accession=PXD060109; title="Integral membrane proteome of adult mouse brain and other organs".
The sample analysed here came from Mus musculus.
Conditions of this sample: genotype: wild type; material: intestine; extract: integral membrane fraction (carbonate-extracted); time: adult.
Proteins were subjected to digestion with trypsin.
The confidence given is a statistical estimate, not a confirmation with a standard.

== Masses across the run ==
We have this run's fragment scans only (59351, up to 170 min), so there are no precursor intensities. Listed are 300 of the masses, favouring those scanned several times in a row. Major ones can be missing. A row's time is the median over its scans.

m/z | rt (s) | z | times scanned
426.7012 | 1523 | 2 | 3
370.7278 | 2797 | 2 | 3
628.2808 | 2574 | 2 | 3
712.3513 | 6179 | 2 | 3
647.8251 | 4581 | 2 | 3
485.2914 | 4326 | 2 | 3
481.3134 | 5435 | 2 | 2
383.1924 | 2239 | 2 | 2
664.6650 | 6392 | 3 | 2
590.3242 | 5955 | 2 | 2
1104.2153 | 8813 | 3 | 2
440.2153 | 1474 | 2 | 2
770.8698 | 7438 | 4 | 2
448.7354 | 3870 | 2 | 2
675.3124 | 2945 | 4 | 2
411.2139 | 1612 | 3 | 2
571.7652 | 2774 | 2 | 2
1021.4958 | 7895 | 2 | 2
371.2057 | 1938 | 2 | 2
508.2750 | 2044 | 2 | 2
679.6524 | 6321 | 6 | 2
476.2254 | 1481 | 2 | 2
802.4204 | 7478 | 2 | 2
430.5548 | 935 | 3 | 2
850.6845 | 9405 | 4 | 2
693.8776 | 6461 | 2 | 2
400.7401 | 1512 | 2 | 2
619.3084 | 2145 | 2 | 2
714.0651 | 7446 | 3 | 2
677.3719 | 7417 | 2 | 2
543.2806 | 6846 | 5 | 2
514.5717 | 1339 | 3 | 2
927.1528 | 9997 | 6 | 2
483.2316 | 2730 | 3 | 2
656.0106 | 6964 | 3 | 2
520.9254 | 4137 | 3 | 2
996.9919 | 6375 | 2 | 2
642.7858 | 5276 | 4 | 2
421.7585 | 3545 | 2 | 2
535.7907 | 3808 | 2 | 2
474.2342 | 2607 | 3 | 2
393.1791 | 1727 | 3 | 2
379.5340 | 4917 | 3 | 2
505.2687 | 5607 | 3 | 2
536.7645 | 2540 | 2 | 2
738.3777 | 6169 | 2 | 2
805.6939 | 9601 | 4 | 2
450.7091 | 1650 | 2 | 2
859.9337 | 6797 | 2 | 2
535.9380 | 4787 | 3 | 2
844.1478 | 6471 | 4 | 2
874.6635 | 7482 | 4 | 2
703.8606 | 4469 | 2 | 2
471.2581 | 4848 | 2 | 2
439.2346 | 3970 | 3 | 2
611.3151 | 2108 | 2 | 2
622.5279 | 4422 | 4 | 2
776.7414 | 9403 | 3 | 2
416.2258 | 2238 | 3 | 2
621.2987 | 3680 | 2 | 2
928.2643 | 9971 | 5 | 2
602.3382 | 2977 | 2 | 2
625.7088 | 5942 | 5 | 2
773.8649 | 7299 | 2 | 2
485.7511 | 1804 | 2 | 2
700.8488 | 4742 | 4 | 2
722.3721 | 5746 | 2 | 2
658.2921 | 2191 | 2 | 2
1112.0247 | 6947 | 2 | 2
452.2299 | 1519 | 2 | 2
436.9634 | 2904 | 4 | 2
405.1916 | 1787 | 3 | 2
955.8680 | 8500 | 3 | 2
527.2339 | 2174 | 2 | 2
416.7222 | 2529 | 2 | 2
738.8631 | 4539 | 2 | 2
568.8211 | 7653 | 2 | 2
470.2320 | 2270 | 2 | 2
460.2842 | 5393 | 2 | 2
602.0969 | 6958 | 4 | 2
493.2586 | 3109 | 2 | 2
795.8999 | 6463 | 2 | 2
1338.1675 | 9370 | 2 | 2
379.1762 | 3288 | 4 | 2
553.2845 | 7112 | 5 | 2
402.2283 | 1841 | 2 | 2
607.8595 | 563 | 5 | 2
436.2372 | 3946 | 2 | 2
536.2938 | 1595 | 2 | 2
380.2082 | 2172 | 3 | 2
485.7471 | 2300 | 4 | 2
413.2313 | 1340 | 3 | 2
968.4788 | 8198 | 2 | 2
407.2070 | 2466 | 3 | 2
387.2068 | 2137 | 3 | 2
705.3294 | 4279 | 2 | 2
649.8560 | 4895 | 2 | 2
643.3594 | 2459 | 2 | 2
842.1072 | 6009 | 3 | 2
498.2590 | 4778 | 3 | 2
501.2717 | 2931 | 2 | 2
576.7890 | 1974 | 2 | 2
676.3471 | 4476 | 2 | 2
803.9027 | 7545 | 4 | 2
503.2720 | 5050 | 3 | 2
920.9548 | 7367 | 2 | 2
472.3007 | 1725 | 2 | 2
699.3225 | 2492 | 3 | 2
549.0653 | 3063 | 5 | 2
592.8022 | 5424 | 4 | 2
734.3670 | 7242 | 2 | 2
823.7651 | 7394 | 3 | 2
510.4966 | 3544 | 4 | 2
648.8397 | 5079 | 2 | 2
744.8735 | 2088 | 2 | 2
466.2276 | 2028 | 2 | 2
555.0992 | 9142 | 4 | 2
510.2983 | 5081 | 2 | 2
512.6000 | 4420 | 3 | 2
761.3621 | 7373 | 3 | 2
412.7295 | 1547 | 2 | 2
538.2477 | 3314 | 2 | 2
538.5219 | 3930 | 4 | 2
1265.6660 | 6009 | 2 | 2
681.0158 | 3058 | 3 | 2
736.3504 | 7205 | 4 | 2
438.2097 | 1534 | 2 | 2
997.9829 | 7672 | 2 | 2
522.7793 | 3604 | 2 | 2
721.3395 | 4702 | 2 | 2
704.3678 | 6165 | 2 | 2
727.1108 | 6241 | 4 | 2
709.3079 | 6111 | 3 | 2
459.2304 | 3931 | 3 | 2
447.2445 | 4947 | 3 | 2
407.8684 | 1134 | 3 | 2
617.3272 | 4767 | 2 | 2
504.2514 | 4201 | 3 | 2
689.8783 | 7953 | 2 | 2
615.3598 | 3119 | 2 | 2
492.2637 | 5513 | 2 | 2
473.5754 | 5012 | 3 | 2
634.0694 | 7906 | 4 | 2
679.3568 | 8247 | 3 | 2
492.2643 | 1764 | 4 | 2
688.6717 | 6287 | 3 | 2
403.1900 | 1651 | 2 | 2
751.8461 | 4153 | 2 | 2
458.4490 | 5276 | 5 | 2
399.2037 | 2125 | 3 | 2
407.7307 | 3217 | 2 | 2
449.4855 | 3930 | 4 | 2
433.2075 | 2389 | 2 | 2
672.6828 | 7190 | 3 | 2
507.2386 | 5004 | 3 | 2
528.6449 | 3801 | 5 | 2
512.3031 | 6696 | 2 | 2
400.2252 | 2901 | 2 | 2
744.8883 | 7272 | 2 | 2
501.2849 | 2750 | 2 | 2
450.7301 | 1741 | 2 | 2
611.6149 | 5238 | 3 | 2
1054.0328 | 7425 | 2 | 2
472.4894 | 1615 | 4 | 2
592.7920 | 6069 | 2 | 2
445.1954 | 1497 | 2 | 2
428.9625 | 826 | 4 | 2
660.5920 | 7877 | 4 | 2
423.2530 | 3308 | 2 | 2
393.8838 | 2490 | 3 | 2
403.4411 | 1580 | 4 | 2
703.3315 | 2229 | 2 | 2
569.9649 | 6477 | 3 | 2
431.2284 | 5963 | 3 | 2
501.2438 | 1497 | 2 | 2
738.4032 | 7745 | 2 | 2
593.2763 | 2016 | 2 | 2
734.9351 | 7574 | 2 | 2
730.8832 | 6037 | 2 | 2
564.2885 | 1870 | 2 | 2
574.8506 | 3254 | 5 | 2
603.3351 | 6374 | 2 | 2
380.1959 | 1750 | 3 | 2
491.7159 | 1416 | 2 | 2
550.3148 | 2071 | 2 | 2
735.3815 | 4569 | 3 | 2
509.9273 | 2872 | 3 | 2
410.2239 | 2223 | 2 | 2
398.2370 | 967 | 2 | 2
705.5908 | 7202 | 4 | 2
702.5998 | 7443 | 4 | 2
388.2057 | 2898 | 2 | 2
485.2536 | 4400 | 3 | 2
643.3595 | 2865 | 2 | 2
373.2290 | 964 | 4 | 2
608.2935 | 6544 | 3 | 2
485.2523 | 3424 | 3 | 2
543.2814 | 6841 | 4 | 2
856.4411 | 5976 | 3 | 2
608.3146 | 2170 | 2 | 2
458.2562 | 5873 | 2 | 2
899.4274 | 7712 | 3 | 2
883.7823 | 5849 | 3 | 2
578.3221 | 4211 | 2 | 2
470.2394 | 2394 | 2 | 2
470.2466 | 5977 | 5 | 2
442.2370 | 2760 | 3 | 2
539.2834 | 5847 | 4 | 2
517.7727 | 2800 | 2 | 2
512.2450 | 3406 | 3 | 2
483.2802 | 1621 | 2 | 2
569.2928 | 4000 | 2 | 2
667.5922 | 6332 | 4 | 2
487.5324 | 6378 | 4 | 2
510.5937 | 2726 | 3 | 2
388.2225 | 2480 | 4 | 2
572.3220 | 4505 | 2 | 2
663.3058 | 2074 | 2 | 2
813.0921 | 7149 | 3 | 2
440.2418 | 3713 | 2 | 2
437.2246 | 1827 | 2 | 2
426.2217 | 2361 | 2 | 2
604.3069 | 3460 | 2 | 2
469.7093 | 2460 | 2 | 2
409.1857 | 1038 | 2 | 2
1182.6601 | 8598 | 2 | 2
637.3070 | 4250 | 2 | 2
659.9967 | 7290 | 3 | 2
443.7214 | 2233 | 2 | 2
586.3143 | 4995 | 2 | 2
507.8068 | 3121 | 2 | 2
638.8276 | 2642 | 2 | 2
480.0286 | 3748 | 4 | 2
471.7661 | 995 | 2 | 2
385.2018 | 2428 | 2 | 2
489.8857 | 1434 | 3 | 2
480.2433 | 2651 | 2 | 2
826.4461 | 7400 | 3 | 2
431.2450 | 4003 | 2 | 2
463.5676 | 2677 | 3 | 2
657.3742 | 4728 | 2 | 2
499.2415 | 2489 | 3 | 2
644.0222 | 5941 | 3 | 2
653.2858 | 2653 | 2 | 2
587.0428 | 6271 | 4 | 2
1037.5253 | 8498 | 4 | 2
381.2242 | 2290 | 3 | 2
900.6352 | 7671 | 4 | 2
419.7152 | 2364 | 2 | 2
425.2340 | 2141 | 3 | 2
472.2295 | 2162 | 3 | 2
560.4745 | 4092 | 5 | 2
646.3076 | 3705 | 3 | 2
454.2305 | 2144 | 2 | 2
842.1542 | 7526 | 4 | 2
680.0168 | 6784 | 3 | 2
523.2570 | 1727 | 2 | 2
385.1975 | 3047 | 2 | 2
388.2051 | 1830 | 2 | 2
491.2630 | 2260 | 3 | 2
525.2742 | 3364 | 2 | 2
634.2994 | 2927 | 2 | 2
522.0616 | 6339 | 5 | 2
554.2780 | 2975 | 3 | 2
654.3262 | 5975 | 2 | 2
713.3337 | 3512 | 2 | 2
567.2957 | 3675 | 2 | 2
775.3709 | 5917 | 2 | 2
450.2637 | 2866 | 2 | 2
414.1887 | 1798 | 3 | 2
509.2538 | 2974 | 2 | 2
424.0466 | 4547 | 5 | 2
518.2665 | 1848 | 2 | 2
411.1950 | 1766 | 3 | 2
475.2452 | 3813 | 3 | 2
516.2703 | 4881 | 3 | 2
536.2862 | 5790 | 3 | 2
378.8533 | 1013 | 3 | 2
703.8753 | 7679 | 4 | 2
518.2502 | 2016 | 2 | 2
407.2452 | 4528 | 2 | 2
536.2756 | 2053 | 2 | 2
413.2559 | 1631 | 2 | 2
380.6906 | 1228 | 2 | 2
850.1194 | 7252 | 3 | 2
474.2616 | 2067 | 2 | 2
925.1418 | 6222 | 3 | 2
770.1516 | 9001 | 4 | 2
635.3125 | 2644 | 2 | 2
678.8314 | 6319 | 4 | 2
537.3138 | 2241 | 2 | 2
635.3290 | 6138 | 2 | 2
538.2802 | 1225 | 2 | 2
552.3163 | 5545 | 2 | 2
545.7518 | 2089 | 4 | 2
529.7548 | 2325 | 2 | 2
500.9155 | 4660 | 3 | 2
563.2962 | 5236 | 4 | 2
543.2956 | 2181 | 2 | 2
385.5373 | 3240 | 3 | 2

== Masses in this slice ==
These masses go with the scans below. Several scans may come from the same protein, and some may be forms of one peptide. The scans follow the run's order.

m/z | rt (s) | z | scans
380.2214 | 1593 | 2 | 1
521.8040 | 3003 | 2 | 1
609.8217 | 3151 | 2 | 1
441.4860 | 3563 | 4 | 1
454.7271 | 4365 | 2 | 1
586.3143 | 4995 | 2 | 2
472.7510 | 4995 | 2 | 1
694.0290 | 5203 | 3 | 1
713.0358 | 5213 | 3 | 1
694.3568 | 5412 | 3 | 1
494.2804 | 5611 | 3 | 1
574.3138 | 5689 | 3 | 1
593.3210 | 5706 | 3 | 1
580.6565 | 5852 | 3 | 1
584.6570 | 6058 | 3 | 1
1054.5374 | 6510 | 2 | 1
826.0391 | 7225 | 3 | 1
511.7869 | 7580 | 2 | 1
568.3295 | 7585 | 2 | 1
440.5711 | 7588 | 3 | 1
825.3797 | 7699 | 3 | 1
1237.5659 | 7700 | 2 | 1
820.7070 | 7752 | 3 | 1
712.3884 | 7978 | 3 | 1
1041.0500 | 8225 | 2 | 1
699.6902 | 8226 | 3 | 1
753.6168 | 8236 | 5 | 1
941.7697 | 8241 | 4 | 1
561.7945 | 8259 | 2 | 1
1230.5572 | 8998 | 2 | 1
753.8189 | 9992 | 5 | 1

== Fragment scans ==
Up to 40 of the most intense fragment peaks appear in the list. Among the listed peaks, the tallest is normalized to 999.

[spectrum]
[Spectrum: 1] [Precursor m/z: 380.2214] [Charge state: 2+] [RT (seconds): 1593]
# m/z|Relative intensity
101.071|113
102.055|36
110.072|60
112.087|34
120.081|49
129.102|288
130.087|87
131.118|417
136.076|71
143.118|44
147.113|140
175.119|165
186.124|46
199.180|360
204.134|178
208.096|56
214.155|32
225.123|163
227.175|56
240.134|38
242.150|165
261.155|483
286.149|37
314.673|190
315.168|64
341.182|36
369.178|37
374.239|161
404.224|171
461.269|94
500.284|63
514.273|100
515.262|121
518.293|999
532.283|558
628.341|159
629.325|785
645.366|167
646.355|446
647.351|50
Sequence: IQGSLGGK
P(correct): 99%
Source protein: Long-chain-fatty-acid--CoA ligase 5 (Acsl5, Q8JZR0)
Assignments: 518.293 y6, 629.325 y7-NH3, 261.155 y3, 646.355 y7, 129.102 y1-H2O, 314.673 y7-H2O 2+, 204.134 y2, 242.150 b2, 225.123 b2-NH3, 374.239 y4, 628.341 y7-H2O, 147.113 y1, 101.071 immonium Q, 461.269 y5, 130.087 y1-NH3, 315.168 y7-NH3 2+, 500.284 y6-H2O, 186.124 y2-H2O, 369.178 b4-NH3, 214.155 a2

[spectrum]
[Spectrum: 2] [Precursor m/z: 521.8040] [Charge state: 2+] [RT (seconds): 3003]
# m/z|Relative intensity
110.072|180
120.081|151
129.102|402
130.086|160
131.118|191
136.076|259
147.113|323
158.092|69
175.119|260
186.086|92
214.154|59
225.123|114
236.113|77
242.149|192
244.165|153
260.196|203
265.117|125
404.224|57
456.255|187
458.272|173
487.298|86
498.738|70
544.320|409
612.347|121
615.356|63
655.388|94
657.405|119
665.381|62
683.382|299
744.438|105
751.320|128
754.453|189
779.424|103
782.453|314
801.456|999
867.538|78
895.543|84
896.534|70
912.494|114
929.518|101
Relative to scan 1, the neutral mass is about 283.17 Da heavier. The peaks in common include scan 1's b2. Shifted by that mass: that scan's y2 to 487.298 (y4 here), y3 to 544.320 (y5 here), y4 to 657.405 (y6 here), y5 to 744.438 (y7 here), y6 to 801.456 (y8 here).
Sequence: IQGSLGGK(fo)VR
P(correct): 90%
Source protein: Long-chain-fatty-acid--CoA ligase 5 (Acsl5, Q8JZR0)
Assignments: 801.456 y8, 544.320 y5, 175.119 y1, 242.149 b2, 456.255 y9-H2O 2+, 657.405 y6, 225.123 b2-NH3, 912.494 y9-NH3, 744.438 y7, 929.518 y9, 487.298 y4, 158.092 y1-NH3, 214.154 a2

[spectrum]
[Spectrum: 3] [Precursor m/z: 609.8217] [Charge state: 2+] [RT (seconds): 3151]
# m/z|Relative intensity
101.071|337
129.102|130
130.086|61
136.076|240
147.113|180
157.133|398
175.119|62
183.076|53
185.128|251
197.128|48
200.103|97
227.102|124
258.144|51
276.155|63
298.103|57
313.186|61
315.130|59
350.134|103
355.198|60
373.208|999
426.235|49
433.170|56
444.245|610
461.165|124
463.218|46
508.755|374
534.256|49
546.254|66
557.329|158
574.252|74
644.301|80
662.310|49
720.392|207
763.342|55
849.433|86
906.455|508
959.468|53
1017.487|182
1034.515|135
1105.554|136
Sequence: LAQGEYIAPEK
P(correct): 99%
Source protein: Long-chain-fatty-acid--CoA ligase 5 (Acsl5, Q8JZR0) (or a close relative)
Assignments: 373.208 y3, 444.245 y4, 906.455 y8, 157.133 a2, 508.755 y9-H2O 2+, 101.071 immonium Q, 185.128 b2, 136.076 immonium Y, 720.392 y6, 1017.487 y9-NH3, 147.113 y1, 557.329 y5, 1105.554 y10, 1034.515 y9, 129.102 y1-H2O, 227.102 internal PE, 350.134 internal GEY, 200.103 internal AQ, 849.433 y7, 644.301 b6-H2O, 276.155 y2, 130.086 y1-NH3, 313.186 b3, 355.198 y3-H2O, 315.130 internal QGE, 258.144 y2-H2O, 662.310 b6, 426.235 y4-H2O, 463.218 internal GEYI

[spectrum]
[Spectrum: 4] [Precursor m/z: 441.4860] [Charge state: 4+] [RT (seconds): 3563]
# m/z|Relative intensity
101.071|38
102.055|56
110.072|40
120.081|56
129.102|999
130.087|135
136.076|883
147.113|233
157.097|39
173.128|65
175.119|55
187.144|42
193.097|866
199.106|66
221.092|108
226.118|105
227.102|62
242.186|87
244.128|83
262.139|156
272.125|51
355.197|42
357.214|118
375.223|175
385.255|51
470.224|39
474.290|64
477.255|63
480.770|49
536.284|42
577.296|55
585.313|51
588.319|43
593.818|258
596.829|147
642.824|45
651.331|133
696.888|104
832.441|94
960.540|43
Sequence: GYLKDPEKTQEVLDK
P(correct): 99%
Source protein: Long-chain-fatty-acid--CoA ligase 5 (Acsl5, Q8JZR0)
Assignments: 129.102 y1-H2O, 136.076 immonium Y, 193.097 a2, 593.818 y10 2+, 147.113 y1, 375.223 y3, 262.139 y2, 130.087 y1-NH3, 651.331 y11 2+, 357.214 y3-H2O, 221.092 b2, 832.441 y7, 242.186 internal LK, 244.128 y2-H2O, 199.106 internal PE-CO, 474.290 y4, 477.255 y12 3+, 227.102 internal PE, 102.055 immonium E, 577.296 b5, 480.770 y8 2+, 642.824 y11-NH3 2+, 960.540 y8, 536.284 y9-H2O 2+, 355.197 internal PEK, 470.224 internal KDPE, 101.071 immonium Q

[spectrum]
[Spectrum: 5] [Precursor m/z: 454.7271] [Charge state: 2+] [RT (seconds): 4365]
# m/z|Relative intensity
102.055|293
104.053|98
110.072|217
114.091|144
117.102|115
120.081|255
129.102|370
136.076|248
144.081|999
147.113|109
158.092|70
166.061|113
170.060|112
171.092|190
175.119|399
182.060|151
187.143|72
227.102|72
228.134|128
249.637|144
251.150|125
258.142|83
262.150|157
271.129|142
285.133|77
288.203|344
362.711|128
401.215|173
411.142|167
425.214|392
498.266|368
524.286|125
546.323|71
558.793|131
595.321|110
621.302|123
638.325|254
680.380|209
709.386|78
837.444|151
Sequence: (fo)-IENVYSR
P(correct): 85%
Source protein: Long-chain-fatty-acid--CoA ligase 5 (Acsl5, Q8JZR0)
Assignments: 175.119 y1, 425.214 y3, 102.055 immonium E, 638.325 y5, 136.076 immonium Y, 262.150 y2, 114.091 a1, 271.129 b2, 524.286 y4, 621.302 y5-NH3, 158.092 y1-NH3

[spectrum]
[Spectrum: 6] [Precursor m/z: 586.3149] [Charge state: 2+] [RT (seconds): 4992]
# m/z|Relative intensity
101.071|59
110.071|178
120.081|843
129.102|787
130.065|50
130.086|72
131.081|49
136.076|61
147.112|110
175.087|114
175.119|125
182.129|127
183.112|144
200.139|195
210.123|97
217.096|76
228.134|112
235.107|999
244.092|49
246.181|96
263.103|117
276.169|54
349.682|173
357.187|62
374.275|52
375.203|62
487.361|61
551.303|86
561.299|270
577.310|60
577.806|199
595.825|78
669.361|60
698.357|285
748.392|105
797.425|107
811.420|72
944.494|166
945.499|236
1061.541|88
Sequence: QVFVHGESLR
P(correct): 99%
Source protein: Long-chain-fatty-acid--CoA ligase 5 (Acsl5, Q8JZR0)
Assignments: 120.081 immonium F, 698.357 y6, 561.299 y5, 577.806 parent-NH3 2+, 200.139 a2, 110.071 immonium H, 349.682 y6 2+, 944.494 y8, 175.119 y1, 228.134 b2, 797.425 y7, 210.123 b2-H2O, 375.203 b3, 577.310 parent-H2O 2+, 101.071 a1

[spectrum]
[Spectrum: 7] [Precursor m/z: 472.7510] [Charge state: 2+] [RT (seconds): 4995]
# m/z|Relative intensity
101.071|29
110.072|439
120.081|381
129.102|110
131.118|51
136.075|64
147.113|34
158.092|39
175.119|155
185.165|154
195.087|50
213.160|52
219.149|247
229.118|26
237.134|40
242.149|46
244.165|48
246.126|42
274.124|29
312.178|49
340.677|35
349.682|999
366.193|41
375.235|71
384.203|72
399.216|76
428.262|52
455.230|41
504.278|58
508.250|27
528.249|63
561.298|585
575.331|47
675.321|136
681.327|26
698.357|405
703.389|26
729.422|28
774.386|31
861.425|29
Relative to scan 6, the neutral mass is about 227.13 Da lighter. Recurring here: that scan's y1, y5, y6 and y6 2+.
Sequence: FVHGESLR
P(correct): 99%
Source protein: Long-chain-fatty-acid--CoA ligase 5 (Acsl5, Q8JZR0)
Assignments: 349.682 y6 2+, 561.298 y5, 110.072 immonium H, 698.357 y6, 120.081 immonium F, 219.149 a2, 175.119 y1, 399.216 y7 2+, 384.203 b3, 375.235 y3, 504.278 y4, 195.087 internal HG, 366.193 b3-H2O, 237.134 internal VH, 158.092 y1-NH3, 340.677 y6-H2O 2+, 681.327 y6-NH3

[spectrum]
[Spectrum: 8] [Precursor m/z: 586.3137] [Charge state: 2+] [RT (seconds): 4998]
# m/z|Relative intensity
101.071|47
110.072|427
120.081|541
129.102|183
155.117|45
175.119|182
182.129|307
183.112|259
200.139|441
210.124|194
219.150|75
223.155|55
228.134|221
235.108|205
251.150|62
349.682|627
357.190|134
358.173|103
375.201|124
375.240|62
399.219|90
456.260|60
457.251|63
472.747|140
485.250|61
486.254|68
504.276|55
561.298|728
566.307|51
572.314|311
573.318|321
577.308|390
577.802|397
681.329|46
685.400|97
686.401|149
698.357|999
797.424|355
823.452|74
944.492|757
The same precursor as scan 6 and at about the same time. The peaks in common include that scan's b2, b3, y1, y5, y6, y6 2+, y7 and y8.
Sequence: QVFVHGESLR
P(correct): 99%
Source protein: Long-chain-fatty-acid--CoA ligase 5 (Acsl5, Q8JZR0)
Assignments: 698.357 y6, 944.492 y8, 561.298 y5, 349.682 y6 2+, 120.081 immonium F, 200.139 a2, 110.072 immonium H, 577.802 parent-NH3 2+, 577.308 parent-H2O 2+, 797.424 y7, 228.134 b2, 210.124 b2-H2O, 175.119 y1, 472.747 y8 2+, 357.190 b3-H2O, 375.201 b3, 358.173 b3-NH3, 399.219 y7 2+, 456.260 b4-H2O, 504.276 y4, 101.071 a1, 681.329 y6-NH3

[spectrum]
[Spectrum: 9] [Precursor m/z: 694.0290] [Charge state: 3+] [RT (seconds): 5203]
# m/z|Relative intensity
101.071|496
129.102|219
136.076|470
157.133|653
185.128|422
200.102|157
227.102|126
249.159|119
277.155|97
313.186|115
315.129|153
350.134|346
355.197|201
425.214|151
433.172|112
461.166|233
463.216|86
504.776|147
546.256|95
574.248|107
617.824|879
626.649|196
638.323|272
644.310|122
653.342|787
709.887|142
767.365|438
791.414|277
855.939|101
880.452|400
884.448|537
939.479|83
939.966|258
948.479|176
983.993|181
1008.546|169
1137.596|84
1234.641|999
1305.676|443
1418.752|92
Compared with scan 3, this peptide measures about 861.44 Da heavier. Recurring here: that scan's b2 and b3. Moved by the same mass: scan 3's y1 to 1008.546 (y8 here), y2 to 1137.596 (y9 here), y3 to 1234.641 (y10 here), y4 to 1305.676 (y11 here), y5 to 1418.752 (y12 here).
Sequence: LAQGEYIAPEKIENVYSR
P(correct): 99%
Source protein: Long-chain-fatty-acid--CoA ligase 5 (Acsl5, Q8JZR0)
Assignments: 1234.641 y10, 617.824 y10 2+, 653.342 y11 2+, 157.133 a2, 884.448 y15 2+, 101.071 immonium Q, 136.076 immonium Y, 1305.676 y11, 767.365 y6, 185.128 b2, 880.452 y7, 350.134 internal GEY, 791.414 y13 2+, 638.323 y5, 939.966 y16-NH3 2+, 355.197 internal PEK, 983.993 y17 2+, 948.479 y16 2+, 1008.546 y8, 200.102 internal AQ, 315.129 internal QGE, 425.214 y3, 504.776 y8 2+, 709.887 y12 2+, 227.102 internal PE, 249.159 internal YI-CO, 313.186 b3, 855.939 y14 2+, 277.155 internal YI, 1418.752 y12, 463.216 internal GEYI, 1137.596 y9, 939.479 y16-H2O 2+

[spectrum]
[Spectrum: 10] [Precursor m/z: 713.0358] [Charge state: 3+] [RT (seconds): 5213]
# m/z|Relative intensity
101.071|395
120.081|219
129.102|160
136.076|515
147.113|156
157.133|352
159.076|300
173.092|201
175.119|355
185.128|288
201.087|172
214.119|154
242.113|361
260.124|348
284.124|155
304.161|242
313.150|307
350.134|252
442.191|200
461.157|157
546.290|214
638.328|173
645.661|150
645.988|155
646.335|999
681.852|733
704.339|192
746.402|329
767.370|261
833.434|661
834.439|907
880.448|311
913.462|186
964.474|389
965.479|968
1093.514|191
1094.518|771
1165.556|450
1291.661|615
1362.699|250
Sequence: LAQGEYIAPEK(cam)IENVYSR
P(correct): 35%
Source protein: Long-chain-fatty-acid--CoA ligase 5 (Acsl5, Q8JZR0), if the peptide is right
Assignments: 646.335 y10 2+, 681.852 y11 2+, 1291.661 y10, 136.076 immonium Y, 101.071 immonium Q, 175.119 y1, 157.133 a2, 880.448 y7, 185.128 b2, 767.370 y6, 350.134 internal GEY, 1362.699 y11, 638.328 y5

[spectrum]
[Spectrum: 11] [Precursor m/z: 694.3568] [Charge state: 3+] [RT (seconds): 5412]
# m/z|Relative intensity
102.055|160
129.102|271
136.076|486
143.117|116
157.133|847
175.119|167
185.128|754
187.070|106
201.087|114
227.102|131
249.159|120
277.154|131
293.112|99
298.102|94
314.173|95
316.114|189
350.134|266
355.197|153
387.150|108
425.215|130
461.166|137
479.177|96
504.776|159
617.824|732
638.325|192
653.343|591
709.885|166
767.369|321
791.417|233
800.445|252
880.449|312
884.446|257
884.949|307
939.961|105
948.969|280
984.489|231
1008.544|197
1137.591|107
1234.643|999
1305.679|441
Against scan 9, this peptide measures about 0.98 Da heavier. The peaks in common include scan 9's y9, y10, y10 2+, y11, y11 2+, y12 2+, y13 2+ and y15 2+. Shifted by that mass, divided by the ion's charge: scan 9's b3 to 314.173, y16 2+ to 948.969, y17 2+ to 984.489.
Sequence: LAQ(deam)GEYIAPEKIENVYSR
P(correct): 99%
Source protein: Long-chain-fatty-acid--CoA ligase 5 (Acsl5, Q8JZR0)
Assignments: 1234.643 y10, 157.133 a2, 185.128 b2, 617.824 y10 2+, 653.343 y11 2+, 136.076 immonium Y, 1305.679 y11, 767.369 y6, 880.449 y7, 884.949 y15 2+ iso1, 948.969 y16 2+, 350.134 internal GEY, 884.446 y15 2+, 791.417 y13 2+, 984.489 y17 2+, 1008.544 y8, 638.325 y5, 316.114 internal Q(deam)GE, 175.119 y1, 709.885 y12 2+, 102.055 immonium E, 504.776 y8 2+, 355.197 internal PEK, 227.102 internal PE, 277.154 internal YI, 425.215 y3, 249.159 internal YI-CO, 201.087 internal AQ(deam), 387.150 internal AQ(deam)GE, 1137.591 y9, 187.070 internal Q(deam)G, 939.961 y16-H2O 2+, 293.112 internal EY, 479.177 internal Q(deam)GEY, 314.173 b3, 298.102 internal Q(deam)GE-H2O

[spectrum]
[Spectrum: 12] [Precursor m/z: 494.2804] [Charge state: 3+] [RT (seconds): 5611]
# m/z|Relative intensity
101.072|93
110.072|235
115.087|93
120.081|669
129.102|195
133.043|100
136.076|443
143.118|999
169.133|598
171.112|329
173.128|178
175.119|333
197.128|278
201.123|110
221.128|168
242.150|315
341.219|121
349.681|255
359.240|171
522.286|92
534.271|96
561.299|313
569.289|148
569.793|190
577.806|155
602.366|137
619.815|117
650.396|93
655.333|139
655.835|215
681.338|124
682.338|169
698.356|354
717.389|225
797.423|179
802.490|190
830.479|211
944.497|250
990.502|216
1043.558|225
Compared with scan 6, the neutral mass is about 309.20 Da heavier. Recurring here: that scan's y1, y5, y6, y6 2+, y7 and y8.
Sequence: PVLQVFVHGESLR
P(correct): 99%
Source protein: Long-chain-fatty-acid--CoA ligase 5 (Acsl5, Q8JZR0)
Assignments: 120.081 immonium F, 169.133 a2, 698.356 y6, 175.119 y1, 242.150 internal LQ, 561.299 y5, 197.128 b2, 349.681 y6 2+, 944.497 y8, 110.072 immonium H, 1043.558 y9, 797.423 y7, 173.128 internal SL-CO, 577.806 y10-NH3 2+, 681.338 y6-NH3, 341.219 internal VLQ, 201.123 internal SL, 101.072 immonium Q, 522.286 y9 2+

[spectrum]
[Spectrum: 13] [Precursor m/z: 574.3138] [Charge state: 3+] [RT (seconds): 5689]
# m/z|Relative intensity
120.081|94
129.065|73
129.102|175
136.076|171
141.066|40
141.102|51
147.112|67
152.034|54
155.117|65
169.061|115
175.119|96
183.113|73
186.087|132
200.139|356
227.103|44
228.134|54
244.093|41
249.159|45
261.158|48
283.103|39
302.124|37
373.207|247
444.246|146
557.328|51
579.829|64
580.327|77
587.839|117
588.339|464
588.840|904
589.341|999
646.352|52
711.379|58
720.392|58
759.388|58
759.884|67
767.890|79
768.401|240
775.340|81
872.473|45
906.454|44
Against scan 3, the neutral mass is about 502.29 Da heavier. The peaks in common include scan 3's y1, y3, y4, y5, y6 and y8.
Sequence: NIFKLAQGEYIAPEK
P(correct): 99%
Source protein: Long-chain-fatty-acid--CoA ligase 5 (Acsl5, Q8JZR0)
Assignments: 200.139 a2, 373.207 y3, 129.102 y1-H2O, 136.076 immonium Y, 444.246 y4, 120.081 immonium F, 147.112 y1, 720.392 y6, 228.134 b2, 557.328 y5, 906.454 y8

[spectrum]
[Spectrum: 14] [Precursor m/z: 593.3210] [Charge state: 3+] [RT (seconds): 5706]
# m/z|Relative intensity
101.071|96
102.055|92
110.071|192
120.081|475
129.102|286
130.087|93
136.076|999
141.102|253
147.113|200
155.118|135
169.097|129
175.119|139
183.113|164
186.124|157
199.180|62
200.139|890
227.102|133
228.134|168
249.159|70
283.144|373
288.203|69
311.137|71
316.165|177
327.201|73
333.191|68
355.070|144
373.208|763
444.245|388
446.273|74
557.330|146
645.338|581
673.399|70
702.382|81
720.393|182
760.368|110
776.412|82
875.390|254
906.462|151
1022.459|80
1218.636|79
Compared with scan 13, this peptide measures about 57.02 Da heavier. Recurring here: scan 13's b2, y1, y3, y4, y5, y6 and y8.
Sequence: NIFK(cam)LAQGEYIAPEK
P(correct): 75%
Source protein: Long-chain-fatty-acid--CoA ligase 5 (Acsl5, Q8JZR0), if the peptide is right
Assignments: 136.076 immonium Y, 200.139 a2, 373.208 y3, 120.081 immonium F, 444.245 y4, 129.102 y1-H2O, 141.102 internal AP-CO, 147.113 y1, 720.393 y6, 228.134 b2, 906.462 y8, 557.330 y5, 227.102 internal PE, 169.097 internal AP, 101.071 immonium Q, 130.087 y1-NH3, 102.055 immonium E, 702.382 y12 2+, 1218.636 y11, 446.273 internal IFK(cam), 673.399 b5, 333.191 internal FK(cam)

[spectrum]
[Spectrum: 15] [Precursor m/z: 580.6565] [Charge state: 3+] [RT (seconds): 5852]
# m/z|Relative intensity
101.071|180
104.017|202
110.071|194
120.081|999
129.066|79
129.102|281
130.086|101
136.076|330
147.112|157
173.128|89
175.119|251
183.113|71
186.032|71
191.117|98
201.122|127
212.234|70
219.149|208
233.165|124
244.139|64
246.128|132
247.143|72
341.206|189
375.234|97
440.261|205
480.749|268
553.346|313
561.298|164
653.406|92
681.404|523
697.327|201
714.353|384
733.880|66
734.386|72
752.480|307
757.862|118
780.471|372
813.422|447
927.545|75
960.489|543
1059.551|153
Relative to scan 7, the neutral mass is about 795.46 Da heavier. Shared peaks include scan 7's y1, y3 and y5.
Sequence: SRPVLQVFVH(ox)GESLR
P(correct): 90%
Source protein: Long-chain-fatty-acid--CoA ligase 5 (Acsl5, Q8JZR0)
Assignments: 120.081 immonium F, 960.489 y8, 681.404 b6, 813.422 y7, 714.353 y6, 780.471 b7, 553.346 b5, 752.480 a7, 480.749 y8 2+, 175.119 y1, 219.149 internal VF-CO, 440.261 b4, 697.327 y6-NH3, 110.071 immonium H, 341.206 b6 2+, 101.071 immonium Q, 561.298 y5, 1059.551 y9, 201.122 internal SL, 375.234 y3, 653.406 a6, 173.128 internal SL-CO, 927.545 b8, 247.143 internal VF, 183.113 internal SL-H2O, 244.139 b2

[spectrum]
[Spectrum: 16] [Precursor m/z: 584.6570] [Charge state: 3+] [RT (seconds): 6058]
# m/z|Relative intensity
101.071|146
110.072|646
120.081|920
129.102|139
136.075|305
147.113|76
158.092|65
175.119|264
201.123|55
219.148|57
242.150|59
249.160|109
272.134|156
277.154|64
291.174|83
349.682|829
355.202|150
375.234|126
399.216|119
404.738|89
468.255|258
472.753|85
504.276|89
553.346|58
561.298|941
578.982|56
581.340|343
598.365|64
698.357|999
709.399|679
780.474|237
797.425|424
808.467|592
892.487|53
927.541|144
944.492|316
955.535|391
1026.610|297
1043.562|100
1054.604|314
Against scan 15, the neutral mass is about 12.00 Da heavier. The peaks in common include scan 15's y1, y3 and y5.
Sequence: S(fo)RPVLQVFVHGESLR
P(correct): 55%
Also possible: (fo)-SRPVLQVFVHGESLR (35%)
The doubt is over which residue is modified.
Source protein: Long-chain-fatty-acid--CoA ligase 5 (Acsl5, Q8JZR0)
Assignments, assuming the first: 698.357 y6, 561.298 y5, 120.081 immonium F, 349.682 y6 2+, 709.399 b6, 110.072 immonium H, 808.467 b7, 797.425 y7, 955.535 b8, 581.340 b5, 944.492 y8, 1054.604 b9, 1026.610 a9, 175.119 y1, 468.255 b4, 780.474 a7, 272.134 b2, 355.202 b6 2+, 101.071 immonium Q, 927.541 a8, 375.234 y3, 399.216 y7 2+, 1043.562 y9, 504.276 y4, 404.738 b7 2+, 472.753 y8 2+, 291.174 b5 2+, 158.092 y1-NH3, 242.150 internal LQ, 553.346 a5, 578.982 parent-NH3 3+, 201.123 internal SL

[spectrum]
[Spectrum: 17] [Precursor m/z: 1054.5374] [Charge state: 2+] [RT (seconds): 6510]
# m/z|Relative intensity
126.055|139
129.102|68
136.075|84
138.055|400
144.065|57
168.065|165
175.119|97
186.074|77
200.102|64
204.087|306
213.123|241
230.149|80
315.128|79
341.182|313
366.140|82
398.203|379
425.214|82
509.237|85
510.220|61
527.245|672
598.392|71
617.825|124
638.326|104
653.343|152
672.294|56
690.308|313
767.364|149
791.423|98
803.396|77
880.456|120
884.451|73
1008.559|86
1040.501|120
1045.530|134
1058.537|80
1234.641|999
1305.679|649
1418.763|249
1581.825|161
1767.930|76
Against scan 9, this peptide measures about 28.00 Da heavier. Shared peaks include scan 9's y7, y10, y10 2+, y11, y11 2+, y12, y13 2+ and y15 2+. Shifted by that mass: that scan's b2 to 213.123, b3 to 341.182.
Sequence: (fo)-LAQGEYIAPEKIENVYSR
P(correct): 90%
Source protein: Long-chain-fatty-acid--CoA ligase 5 (Acsl5, Q8JZR0)
Assignments: 1234.641 y10, 527.245 b5, 1305.679 y11, 398.203 b4, 690.308 b6, 341.182 b3, 1418.763 y12, 213.123 b2, 1581.825 y13, 653.343 y11 2+, 767.364 y6, 1045.530 parent-H2O 2+, 617.825 y10 2+, 880.456 y7, 638.326 y5, 791.423 y13 2+, 175.119 y1, 509.237 b5-H2O, 136.075 immonium Y, 425.214 y3, 315.128 internal QGE, 803.396 b7, 884.451 y15 2+, 200.102 internal AQ, 510.220 b5-NH3, 672.294 b6-H2O

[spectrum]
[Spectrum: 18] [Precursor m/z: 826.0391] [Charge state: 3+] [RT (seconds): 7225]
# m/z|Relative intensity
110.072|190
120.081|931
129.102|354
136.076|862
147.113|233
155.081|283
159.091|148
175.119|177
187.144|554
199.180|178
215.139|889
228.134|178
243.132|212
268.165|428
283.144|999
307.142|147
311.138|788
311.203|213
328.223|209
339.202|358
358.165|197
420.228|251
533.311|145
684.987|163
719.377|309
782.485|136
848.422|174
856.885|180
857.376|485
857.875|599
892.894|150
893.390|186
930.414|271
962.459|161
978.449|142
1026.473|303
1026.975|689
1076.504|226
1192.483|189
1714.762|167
Sequence: LEDVADM(ox)NYFSVNNEGEIC(cam)IK
P(correct): 90%
Source protein: Long-chain-fatty-acid--CoA ligase 5 (Acsl5, Q8JZR0)
Assignments: 120.081 immonium F, 215.139 a2, 136.076 immonium Y, 129.102 y1-H2O, 719.377 y6, 420.228 y3, 147.113 y1, 1076.504 y9, 243.132 b2, 358.165 b3, 848.422 y7, 962.459 y8, 533.311 y4

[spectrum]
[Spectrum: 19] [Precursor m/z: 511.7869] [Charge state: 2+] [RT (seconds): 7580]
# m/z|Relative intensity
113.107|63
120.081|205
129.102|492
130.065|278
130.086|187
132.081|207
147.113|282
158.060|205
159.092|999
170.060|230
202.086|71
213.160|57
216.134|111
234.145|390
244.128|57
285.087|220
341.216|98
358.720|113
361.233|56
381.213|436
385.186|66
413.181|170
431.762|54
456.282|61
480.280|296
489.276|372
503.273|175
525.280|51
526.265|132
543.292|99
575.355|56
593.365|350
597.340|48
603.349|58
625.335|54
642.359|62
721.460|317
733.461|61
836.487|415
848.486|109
Sequence: WDKLVFSK
P(correct): 99%
Source protein: Long-chain-fatty-acid--CoA ligase 5 (Acsl5, Q8JZR0)
Assignments: 159.092 immonium W, 129.102 y1-H2O, 381.213 y3, 836.487 y7, 234.145 y2, 593.365 y5, 721.460 y6, 480.280 y4, 147.113 y1, 120.081 immonium F, 130.086 y1-NH3, 503.273 parent-NH3 2+, 413.181 b3-NH3, 526.265 b4-NH3, 216.134 y2-H2O, 543.292 b4, 642.359 b5, 456.282 internal DKLV, 213.160 internal LV, 244.128 internal DK, 575.355 y5-H2O, 361.233 y6 2+, 625.335 b5-NH3, 525.280 b4-H2O

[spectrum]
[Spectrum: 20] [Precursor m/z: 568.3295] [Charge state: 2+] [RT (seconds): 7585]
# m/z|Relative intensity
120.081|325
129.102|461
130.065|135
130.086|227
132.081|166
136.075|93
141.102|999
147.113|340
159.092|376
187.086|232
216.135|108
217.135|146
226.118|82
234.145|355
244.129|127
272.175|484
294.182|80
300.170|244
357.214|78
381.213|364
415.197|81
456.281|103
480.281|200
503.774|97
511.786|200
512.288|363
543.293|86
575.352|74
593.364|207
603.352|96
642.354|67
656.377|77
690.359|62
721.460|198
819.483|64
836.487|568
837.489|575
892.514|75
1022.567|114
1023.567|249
Against scan 19, this peptide measures about 113.09 Da heavier. The peaks in common include scan 19's y1, y2, y3, y4, y5, y6 and y7. Shifted by that mass: scan 19's b4 to 656.377 (b5 here).
Sequence: LWDKLVFSK
P(correct): 99%
Source protein: Long-chain-fatty-acid--CoA ligase 5 (Acsl5, Q8JZR0)
Assignments: 837.489 y7 iso1, 836.487 y7, 272.175 a2, 129.102 y1-H2O, 159.092 immonium W, 381.213 y3, 234.145 y2, 147.113 y1, 120.081 immonium F, 300.170 b2, 130.086 y1-NH3, 593.364 y5, 480.281 y4, 511.786 y8 2+, 721.460 y6, 244.129 internal DK, 1022.567 y8, 216.135 y2-H2O, 456.281 internal DKLV, 543.293 b4, 415.197 b3, 357.214 internal DKL, 656.377 b5, 575.352 y5-H2O

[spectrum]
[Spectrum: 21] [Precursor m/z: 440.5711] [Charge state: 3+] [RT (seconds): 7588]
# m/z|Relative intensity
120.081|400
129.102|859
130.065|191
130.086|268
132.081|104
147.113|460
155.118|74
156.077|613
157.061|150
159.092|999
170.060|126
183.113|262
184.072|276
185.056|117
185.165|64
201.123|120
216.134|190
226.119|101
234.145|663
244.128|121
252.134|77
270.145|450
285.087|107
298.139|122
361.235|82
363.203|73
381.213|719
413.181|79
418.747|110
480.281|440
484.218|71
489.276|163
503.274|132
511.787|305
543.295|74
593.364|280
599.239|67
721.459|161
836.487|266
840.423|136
Compared with scan 20, this peptide measures about 184.05 Da heavier. Recurring here: scan 20's y1, y2, y3, y4, y5, y6, y7 and y8 2+. Shifted by that mass: scan 20's b2 to 484.218 (b4 here), b3 to 599.239 (b5 here), b5 to 840.423 (b7 here).
Sequence: D(-h2o)SLWDKLVFSK
P(correct): 60%
Also possible: DS(-h2o)LWDKLVFSK (25%)
The doubt is over which residue is modified.
Source protein: Long-chain-fatty-acid--CoA ligase 5 (Acsl5, Q8JZR0)
Assignments, assuming the first: 159.092 immonium W, 129.102 y1-H2O, 381.213 y3, 234.145 y2, 147.113 y1, 270.145 a3, 480.281 y4, 120.081 immonium F, 511.787 y8 2+, 593.364 y5, 130.086 y1-NH3, 836.487 y7, 183.113 internal SL-H2O, 216.134 y2-H2O, 721.459 y6, 157.061 a2, 840.423 b7, 503.274 y8-NH3 2+, 298.139 b3, 244.128 internal DK, 201.123 internal SL, 185.056 b2, 418.747 y7 2+, 361.235 y6 2+, 543.295 internal LWDK, 363.203 y3-H2O, 484.218 b4, 599.239 b5

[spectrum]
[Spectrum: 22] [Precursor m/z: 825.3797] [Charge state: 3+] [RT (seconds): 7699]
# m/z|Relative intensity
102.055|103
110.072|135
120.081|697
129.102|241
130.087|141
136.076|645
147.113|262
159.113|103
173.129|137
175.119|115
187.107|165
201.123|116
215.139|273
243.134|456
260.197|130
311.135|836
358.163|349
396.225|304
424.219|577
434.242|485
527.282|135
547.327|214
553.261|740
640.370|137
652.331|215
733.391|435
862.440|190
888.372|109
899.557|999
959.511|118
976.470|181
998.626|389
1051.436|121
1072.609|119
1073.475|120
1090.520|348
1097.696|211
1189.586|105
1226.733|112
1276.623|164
Relative to scan 18, the neutral mass is about 1.98 Da lighter. Shared peaks include scan 18's b2, b3 and y1.
Sequence: LEDVADMNYFSVNNEGEIC(pam)IK
P(correct): 90%
Source protein: Long-chain-fatty-acid--CoA ligase 5 (Acsl5, Q8JZR0)
Assignments: 120.081 immonium F, 136.076 immonium Y, 434.242 y3, 243.134 b2, 733.391 y6, 358.163 b3, 1090.520 y9, 215.139 a2, 147.113 y1, 129.102 y1-H2O, 547.327 y4, 862.440 y7, 976.470 y8, 187.107 internal SV, 1276.623 y11, 130.087 y1-NH3, 260.197 y2, 1051.436 b9, 888.372 b8, 1189.586 y10, 102.055 immonium E, 159.113 internal SV-CO

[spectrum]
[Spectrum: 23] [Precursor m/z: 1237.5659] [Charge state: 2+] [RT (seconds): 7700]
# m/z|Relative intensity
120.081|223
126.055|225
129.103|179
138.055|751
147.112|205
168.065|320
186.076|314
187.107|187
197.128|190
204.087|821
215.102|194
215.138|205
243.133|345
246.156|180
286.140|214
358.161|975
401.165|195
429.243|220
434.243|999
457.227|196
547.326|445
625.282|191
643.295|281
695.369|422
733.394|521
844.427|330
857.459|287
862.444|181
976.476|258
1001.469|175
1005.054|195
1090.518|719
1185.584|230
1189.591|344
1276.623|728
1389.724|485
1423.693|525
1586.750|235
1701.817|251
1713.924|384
Same neutral mass as scan 22, at another charge and at about the same time. Recurring here: that scan's y3, y4, y6, y7, y8, y9, y10 and y11.
Sequence: LEDVADMNYFSVNNEGEIC(pam)IK
P(correct): 75%
Source protein: Long-chain-fatty-acid--CoA ligase 5 (Acsl5, Q8JZR0), if the peptide is right
Assignments: 434.243 y3, 358.161 b3, 1276.623 y11, 1090.518 y9, 1423.693 y12, 733.394 y6, 547.326 y4, 243.133 b2, 1189.591 y10, 844.427 y7-H2O, 643.295 b6, 976.476 y8, 1586.750 y13, 120.081 immonium F, 286.140 internal DVA, 147.112 y1, 215.138 a2, 457.227 b4, 401.165 internal DVAD, 215.102 internal DV, 625.282 b6-H2O, 187.107 internal SV, 862.444 y7, 129.103 y1-H2O

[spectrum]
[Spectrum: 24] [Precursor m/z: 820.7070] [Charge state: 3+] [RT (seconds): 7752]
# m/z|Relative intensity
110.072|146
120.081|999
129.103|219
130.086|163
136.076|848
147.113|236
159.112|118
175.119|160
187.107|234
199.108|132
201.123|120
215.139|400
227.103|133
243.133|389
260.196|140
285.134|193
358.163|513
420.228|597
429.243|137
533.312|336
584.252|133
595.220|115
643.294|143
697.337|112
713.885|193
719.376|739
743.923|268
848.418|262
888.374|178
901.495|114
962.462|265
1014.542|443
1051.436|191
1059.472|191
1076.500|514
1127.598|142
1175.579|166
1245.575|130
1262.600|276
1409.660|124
Compared with scan 22, the neutral mass is about 14.02 Da lighter. The peaks in common include scan 22's b2, b3, b8, b9, y1 and y2. Moved by the same mass: that scan's y3 to 420.228, y4 to 533.312, y6 to 719.376, y7 to 848.418, y8 to 962.462.
Sequence: LEDVADMNYFSVNNEGEIC(cam)IK
P(correct): 99%
Source protein: Long-chain-fatty-acid--CoA ligase 5 (Acsl5, Q8JZR0)
Assignments: 120.081 immonium F, 136.076 immonium Y, 719.376 y6, 420.228 y3, 1076.500 y9, 358.163 b3, 215.139 a2, 243.133 b2, 533.312 y4, 1262.600 y11, 962.462 y8, 848.418 y7, 147.113 y1, 187.107 internal SV, 129.103 y1-H2O, 1051.436 b9, 1059.472 y9-NH3, 888.374 b8, 1175.579 y10, 130.086 y1-NH3, 643.294 b6, 260.196 y2, 1245.575 y11-NH3, 1409.660 y12, 159.112 internal SV-CO

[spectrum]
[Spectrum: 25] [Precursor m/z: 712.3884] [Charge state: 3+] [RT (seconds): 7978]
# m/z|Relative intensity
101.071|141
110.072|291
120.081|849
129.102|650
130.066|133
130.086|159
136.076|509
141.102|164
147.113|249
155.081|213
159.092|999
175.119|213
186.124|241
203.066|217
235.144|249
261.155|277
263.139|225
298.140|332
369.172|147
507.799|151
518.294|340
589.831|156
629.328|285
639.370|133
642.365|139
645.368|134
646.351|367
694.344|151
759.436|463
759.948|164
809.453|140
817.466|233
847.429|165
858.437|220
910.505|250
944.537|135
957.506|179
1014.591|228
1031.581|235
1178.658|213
Against scan 1, this peptide measures about 1375.72 Da heavier. The peaks in common include scan 1's y1, y3, y6 and y7.
Sequence: DSLWDKLVFSK(cam)IQGSLGGK
P(correct): 75%
Source protein: Long-chain-fatty-acid--CoA ligase 5 (Acsl5, Q8JZR0), if the peptide is right
Assignments: 159.092 immonium W, 120.081 immonium F, 129.102 y1-H2O, 759.436 y8, 646.351 y7, 518.294 y6, 298.140 b3-H2O, 629.328 y7-NH3, 261.155 y3, 910.505 y16 2+, 147.113 y1, 186.124 y2-H2O, 1031.581 y10, 817.466 y15 2+, 858.437 b7, 203.066 b2, 1178.658 y11, 957.506 b8, 759.948 y14 2+, 130.086 y1-NH3, 589.831 y11 2+, 101.071 immonium Q, 639.370 y12 2+

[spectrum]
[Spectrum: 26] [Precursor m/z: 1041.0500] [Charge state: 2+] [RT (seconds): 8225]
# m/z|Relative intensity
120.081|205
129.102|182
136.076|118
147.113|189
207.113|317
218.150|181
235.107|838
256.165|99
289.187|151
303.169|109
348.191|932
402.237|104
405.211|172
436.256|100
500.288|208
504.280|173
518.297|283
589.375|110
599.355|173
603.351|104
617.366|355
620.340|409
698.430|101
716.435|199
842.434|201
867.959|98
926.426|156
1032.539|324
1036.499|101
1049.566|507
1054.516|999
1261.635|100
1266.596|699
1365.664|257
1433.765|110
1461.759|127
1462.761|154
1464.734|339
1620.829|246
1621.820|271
Sequence: SFLIGVVVPDPDSLPSFAAK, carrying a sodium ion in place of a proton (+21.982 Da) at an undetermined site
P(correct): 90%
Source protein: Long-chain-fatty-acid--CoA ligase 5 (Acsl5, Q8JZR0)
Assignments: 348.191 b3, 235.107 b2, 1266.596 y12, 1049.566 b10, 620.340 y6, 617.366 b6, 1464.734 y14, 1032.539 y10, 207.113 a2, 518.297 b5, 1621.820 y16 iso1, 1365.664 y13, 1620.829 y16, 500.288 b5-H2O, 120.081 immonium F, 716.435 b7, 147.113 y1, 129.102 y1-H2O, 218.150 y2, 599.355 b6-H2O, 1462.761 b14 iso1, 289.187 y3, 1461.759 b14, 1433.765 a14, 589.375 a6, 698.430 b7-H2O, 1261.635 b12, 436.256 y4, 256.165 internal GVV

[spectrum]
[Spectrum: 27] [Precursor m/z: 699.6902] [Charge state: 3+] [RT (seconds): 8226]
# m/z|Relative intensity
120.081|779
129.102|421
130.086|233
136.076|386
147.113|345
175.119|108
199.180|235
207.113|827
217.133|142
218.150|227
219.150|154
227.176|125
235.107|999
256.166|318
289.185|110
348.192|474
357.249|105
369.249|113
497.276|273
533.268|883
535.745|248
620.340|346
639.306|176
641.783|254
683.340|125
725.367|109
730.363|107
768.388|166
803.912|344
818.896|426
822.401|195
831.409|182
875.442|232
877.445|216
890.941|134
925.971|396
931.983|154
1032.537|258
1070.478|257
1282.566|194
Sequence: SFLIGVVVPDPDSLPSFAAK and a calcium ion in place of two protons (+37.947 Da), position not fixed by the fragments
P(correct): 40%
Source protein: Long-chain-fatty-acid--CoA ligase 5 (Acsl5, Q8JZR0), if the peptide is right
Assignments: 235.107 b2, 207.113 a2, 120.081 immonium F, 348.192 b3, 818.896 y16 2+, 129.102 y1-H2O, 620.340 y6, 147.113 y1, 256.166 internal GVV, 1032.537 y10, 641.783 y12 2+, 199.180 internal LI-CO, 130.086 y1-NH3, 875.442 y17 2+, 218.150 y2, 1282.566 y12, 931.983 y18 2+, 227.176 internal LI, 369.249 internal IGVV, 289.185 y3

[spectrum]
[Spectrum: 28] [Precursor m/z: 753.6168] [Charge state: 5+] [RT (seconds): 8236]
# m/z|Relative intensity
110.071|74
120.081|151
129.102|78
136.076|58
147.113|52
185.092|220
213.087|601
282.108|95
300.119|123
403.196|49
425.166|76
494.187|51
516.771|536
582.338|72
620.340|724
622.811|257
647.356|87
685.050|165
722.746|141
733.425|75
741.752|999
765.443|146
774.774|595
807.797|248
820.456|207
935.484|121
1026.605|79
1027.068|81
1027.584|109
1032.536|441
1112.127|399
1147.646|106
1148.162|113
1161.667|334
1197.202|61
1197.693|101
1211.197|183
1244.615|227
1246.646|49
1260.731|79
Relative to scan 26, this peptide measures about 1682.96 Da heavier. Recurring here: scan 26's y1, y6 and y10.
Sequence: SRPVLQVFVHGESLRSFLIGVVVPDPDSLPSFAAK
P(correct): 90%
Source protein: Long-chain-fatty-acid--CoA ligase 5 (Acsl5, Q8JZR0)
Assignments: 741.752 b20 3+, 620.340 y6, 213.087 internal PD, 774.774 b21 3+, 516.771 y10 2+, 1032.536 y10, 1112.127 b20 2+, 1161.667 b21 2+, 622.811 y12 2+, 807.797 b22 3+, 1244.615 y12, 185.092 internal PS, 820.456 y8, 1211.197 b22 2+, 685.050 b18 3+, 120.081 immonium F, 722.746 b19 3+, 300.119 internal PDS, 935.484 y9, 282.108 internal PDS-H2O, 647.356 b17 3+, 1027.068 b18 2+, 1026.605 b9, 1260.731 b23 2+, 129.102 y1-H2O, 425.166 internal PDPD, 733.425 y7, 110.071 immonium H, 582.338 b10 2+, 147.113 y1, 403.196 internal PSFA

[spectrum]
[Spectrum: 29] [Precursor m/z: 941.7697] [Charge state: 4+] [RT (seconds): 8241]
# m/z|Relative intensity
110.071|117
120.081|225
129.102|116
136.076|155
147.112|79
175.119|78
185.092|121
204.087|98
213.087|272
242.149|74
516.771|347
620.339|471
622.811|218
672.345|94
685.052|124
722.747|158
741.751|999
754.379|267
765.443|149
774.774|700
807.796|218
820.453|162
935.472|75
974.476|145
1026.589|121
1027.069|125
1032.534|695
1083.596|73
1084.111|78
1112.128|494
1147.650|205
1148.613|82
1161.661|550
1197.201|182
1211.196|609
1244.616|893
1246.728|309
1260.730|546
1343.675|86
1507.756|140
The same neutral mass as scan 28, at another charge and at about the same time. Recurring here: that scan's y1, y6, y8, y9, y10, y10 2+, y12 and y12 2+.
Sequence: SRPVLQVFVHGESLRSFLIGVVVPDPDSLPSFAAK
P(correct): 90%
Source protein: Long-chain-fatty-acid--CoA ligase 5 (Acsl5, Q8JZR0)
Assignments: 741.751 b20 3+, 1244.616 y12, 774.774 b21 3+, 1032.534 y10, 1211.196 b22 2+, 1161.661 b21 2+, 1260.730 b23 2+, 1112.128 b20 2+, 620.339 y6, 516.771 y10 2+, 213.087 internal PD, 120.081 immonium F, 807.796 b22 3+, 622.811 y12 2+, 820.453 y8, 722.747 b19 3+, 1027.069 b18 2+, 685.052 b18 3+, 185.092 internal PS, 110.071 immonium H, 129.102 y1-H2O, 672.345 y13 2+, 1343.675 y13, 147.112 y1, 935.472 y9, 242.149 internal LQ

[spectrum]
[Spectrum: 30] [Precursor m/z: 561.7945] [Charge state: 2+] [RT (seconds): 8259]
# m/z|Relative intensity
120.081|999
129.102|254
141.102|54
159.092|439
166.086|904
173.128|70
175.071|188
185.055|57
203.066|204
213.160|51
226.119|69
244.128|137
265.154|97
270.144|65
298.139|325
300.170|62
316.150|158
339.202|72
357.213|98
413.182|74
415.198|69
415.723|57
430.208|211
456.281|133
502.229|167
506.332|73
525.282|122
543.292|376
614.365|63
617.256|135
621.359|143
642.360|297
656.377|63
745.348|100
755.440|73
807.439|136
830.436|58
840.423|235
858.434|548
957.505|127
Sequence: DSLWDKLVF
P(correct): 99%
Source protein: Long-chain-fatty-acid--CoA ligase 5 (Acsl5, Q8JZR0)
Assignments: 120.081 immonium F, 166.086 y1, 858.434 b7, 159.092 immonium W, 543.292 internal LWDK, 298.139 b3-H2O, 840.423 b7-H2O, 430.208 internal WDK, 203.066 b2, 175.071 a2, 502.229 b4, 316.150 b3, 621.359 y5, 244.128 internal DK, 807.439 y6, 617.256 b5, 456.281 internal DKLV, 957.505 b8, 745.348 b6, 357.213 internal DKL, 265.154 y2, 506.332 y4, 415.198 internal LWD, 300.170 internal LW, 830.436 a7, 185.055 b2-H2O, 213.160 internal LV

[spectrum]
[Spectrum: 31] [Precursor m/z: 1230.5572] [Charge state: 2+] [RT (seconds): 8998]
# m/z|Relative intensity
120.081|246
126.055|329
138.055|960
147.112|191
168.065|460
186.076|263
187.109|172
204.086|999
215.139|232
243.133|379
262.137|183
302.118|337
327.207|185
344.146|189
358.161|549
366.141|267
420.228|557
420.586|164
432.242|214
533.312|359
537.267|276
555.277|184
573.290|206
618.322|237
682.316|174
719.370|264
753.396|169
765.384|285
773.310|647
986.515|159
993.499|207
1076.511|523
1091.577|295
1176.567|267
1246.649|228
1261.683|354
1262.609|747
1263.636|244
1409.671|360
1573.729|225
The same neutral mass as scan 24, in a different charge state, but 21 min later. Shared peaks include scan 24's b3, y1, y3, y4, y6, y9, y11 and y12.
Sequence: LEDVADMNYFSVNNEGEIC(cam)IK
P(correct): 90%
Source protein: Long-chain-fatty-acid--CoA ligase 5 (Acsl5, Q8JZR0)
Assignments: 1262.609 y11, 420.228 y3, 358.161 b3, 1076.511 y9, 243.133 b2, 1409.671 y12, 533.312 y4, 719.370 y6, 120.081 immonium F, 215.139 a2, 147.112 y1, 344.146 internal EDV

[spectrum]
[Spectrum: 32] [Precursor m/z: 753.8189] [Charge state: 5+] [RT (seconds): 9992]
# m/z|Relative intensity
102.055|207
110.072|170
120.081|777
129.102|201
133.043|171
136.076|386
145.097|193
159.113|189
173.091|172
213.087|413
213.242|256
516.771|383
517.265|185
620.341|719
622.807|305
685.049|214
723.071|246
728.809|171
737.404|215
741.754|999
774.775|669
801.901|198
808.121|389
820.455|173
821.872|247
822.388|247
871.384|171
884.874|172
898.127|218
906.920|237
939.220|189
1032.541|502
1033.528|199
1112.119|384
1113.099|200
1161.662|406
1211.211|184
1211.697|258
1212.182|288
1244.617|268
Sequence: SRPVLQVFVHGESLRSFLIGVVVPDPDSLPSFAAK with an M+1 precursor
P(correct): 90%
Source protein: Long-chain-fatty-acid--CoA ligase 5 (Acsl5, Q8JZR0)
Assignments: 741.754 b20 3+, 120.081 immonium F, 620.341 y6, 774.775 b21 3+, 1032.541 y10, 213.087 internal PD, 1161.662 b21 2+, 1112.119 b20 2+, 516.771 y10 2+, 622.807 y12 2+, 1244.617 y12, 685.049 b18 3+, 102.055 immonium E, 129.102 y1-H2O, 145.097 y3 2+, 1211.211 b22 2+, 820.455 y8, 110.072 immonium H

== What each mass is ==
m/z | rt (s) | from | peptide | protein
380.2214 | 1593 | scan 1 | IQGSLGGK | Acsl5
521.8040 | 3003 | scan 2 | IQGSLGGK(fo)VR | Acsl5
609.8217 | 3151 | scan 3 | LAQGEYIAPEK | Acsl5 (or a close relative)
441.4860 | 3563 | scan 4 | GYLKDPEKTQEVLDK | Acsl5
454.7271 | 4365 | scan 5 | (fo)-IENVYSR | Acsl5
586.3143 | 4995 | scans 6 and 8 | QVFVHGESLR | Acsl5
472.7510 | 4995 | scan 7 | FVHGESLR | Acsl5
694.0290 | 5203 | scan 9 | LAQGEYIAPEKIENVYSR | Acsl5
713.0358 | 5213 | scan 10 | LAQGEYIAPEK(cam)IENVYSR (only a guess) | Acsl5, if the peptide is right
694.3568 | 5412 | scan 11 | LAQ(deam)GEYIAPEKIENVYSR | Acsl5
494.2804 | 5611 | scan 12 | PVLQVFVHGESLR | Acsl5
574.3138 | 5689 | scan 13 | NIFKLAQGEYIAPEK | Acsl5
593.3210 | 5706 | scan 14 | NIFK(cam)LAQGEYIAPEK (uncertain) | Acsl5, if the peptide is right
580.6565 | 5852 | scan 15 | SRPVLQVFVH(ox)GESLR | Acsl5
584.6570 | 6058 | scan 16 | S(fo)RPVLQVFVHGESLR (site uncertain) | Acsl5
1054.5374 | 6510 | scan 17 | (fo)-LAQGEYIAPEKIENVYSR | Acsl5
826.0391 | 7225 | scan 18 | LEDVADM(ox)NYFSVNNEGEIC(cam)IK | Acsl5
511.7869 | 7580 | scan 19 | WDKLVFSK | Acsl5
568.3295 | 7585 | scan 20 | LWDKLVFSK | Acsl5
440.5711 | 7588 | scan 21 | D(-h2o)SLWDKLVFSK (site uncertain) | Acsl5
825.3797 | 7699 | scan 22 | LEDVADMNYFSVNNEGEIC(pam)IK | Acsl5
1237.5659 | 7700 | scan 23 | LEDVADMNYFSVNNEGEIC(pam)IK (uncertain) | Acsl5, if the peptide is right
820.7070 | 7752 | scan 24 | LEDVADMNYFSVNNEGEIC(cam)IK | Acsl5
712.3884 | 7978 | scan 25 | DSLWDKLVFSK(cam)IQGSLGGK (uncertain) | Acsl5, if the peptide is right
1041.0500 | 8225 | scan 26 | SFLIGVVVPDPDSLPSFAAK with a sodium ion in place of a proton (+21.982 Da); the site is not settled | Acsl5
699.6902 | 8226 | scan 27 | SFLIGVVVPDPDSLPSFAAK + a calcium ion in place of two protons (+37.947 Da) (site open) (only a guess) | Acsl5, if the peptide is right
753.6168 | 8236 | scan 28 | SRPVLQVFVHGESLRSFLIGVVVPDPDSLPSFAAK | Acsl5
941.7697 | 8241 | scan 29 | SRPVLQVFVHGESLRSFLIGVVVPDPDSLPSFAAK | Acsl5
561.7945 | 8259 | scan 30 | DSLWDKLVF | Acsl5
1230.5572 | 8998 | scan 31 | LEDVADMNYFSVNNEGEIC(cam)IK | Acsl5
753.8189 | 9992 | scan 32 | SRPVLQVFVHGESLRSFLIGVVVPDPDSLPSFAAK with an M+1 precursor | Acsl5

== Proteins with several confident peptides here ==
- Scans 1, 2, 3, 4, 5, 6, 7, 8, 9, 11, 12, 13, 15, 16, 17, 18, 19, 20, 21, 22, 24, 26, 28, 29, 30, 31 and 32: 18 peptides of Long-chain-fatty-acid--CoA ligase 5 (Acsl5, Q8JZR0). These scans cover residues 394-414, 476-496, 503-517 and 543-599 of its 683 residues. 1 of the peptides could also come from a close relative. Scans 10, 14, 23, 25 and 27 may belong here too.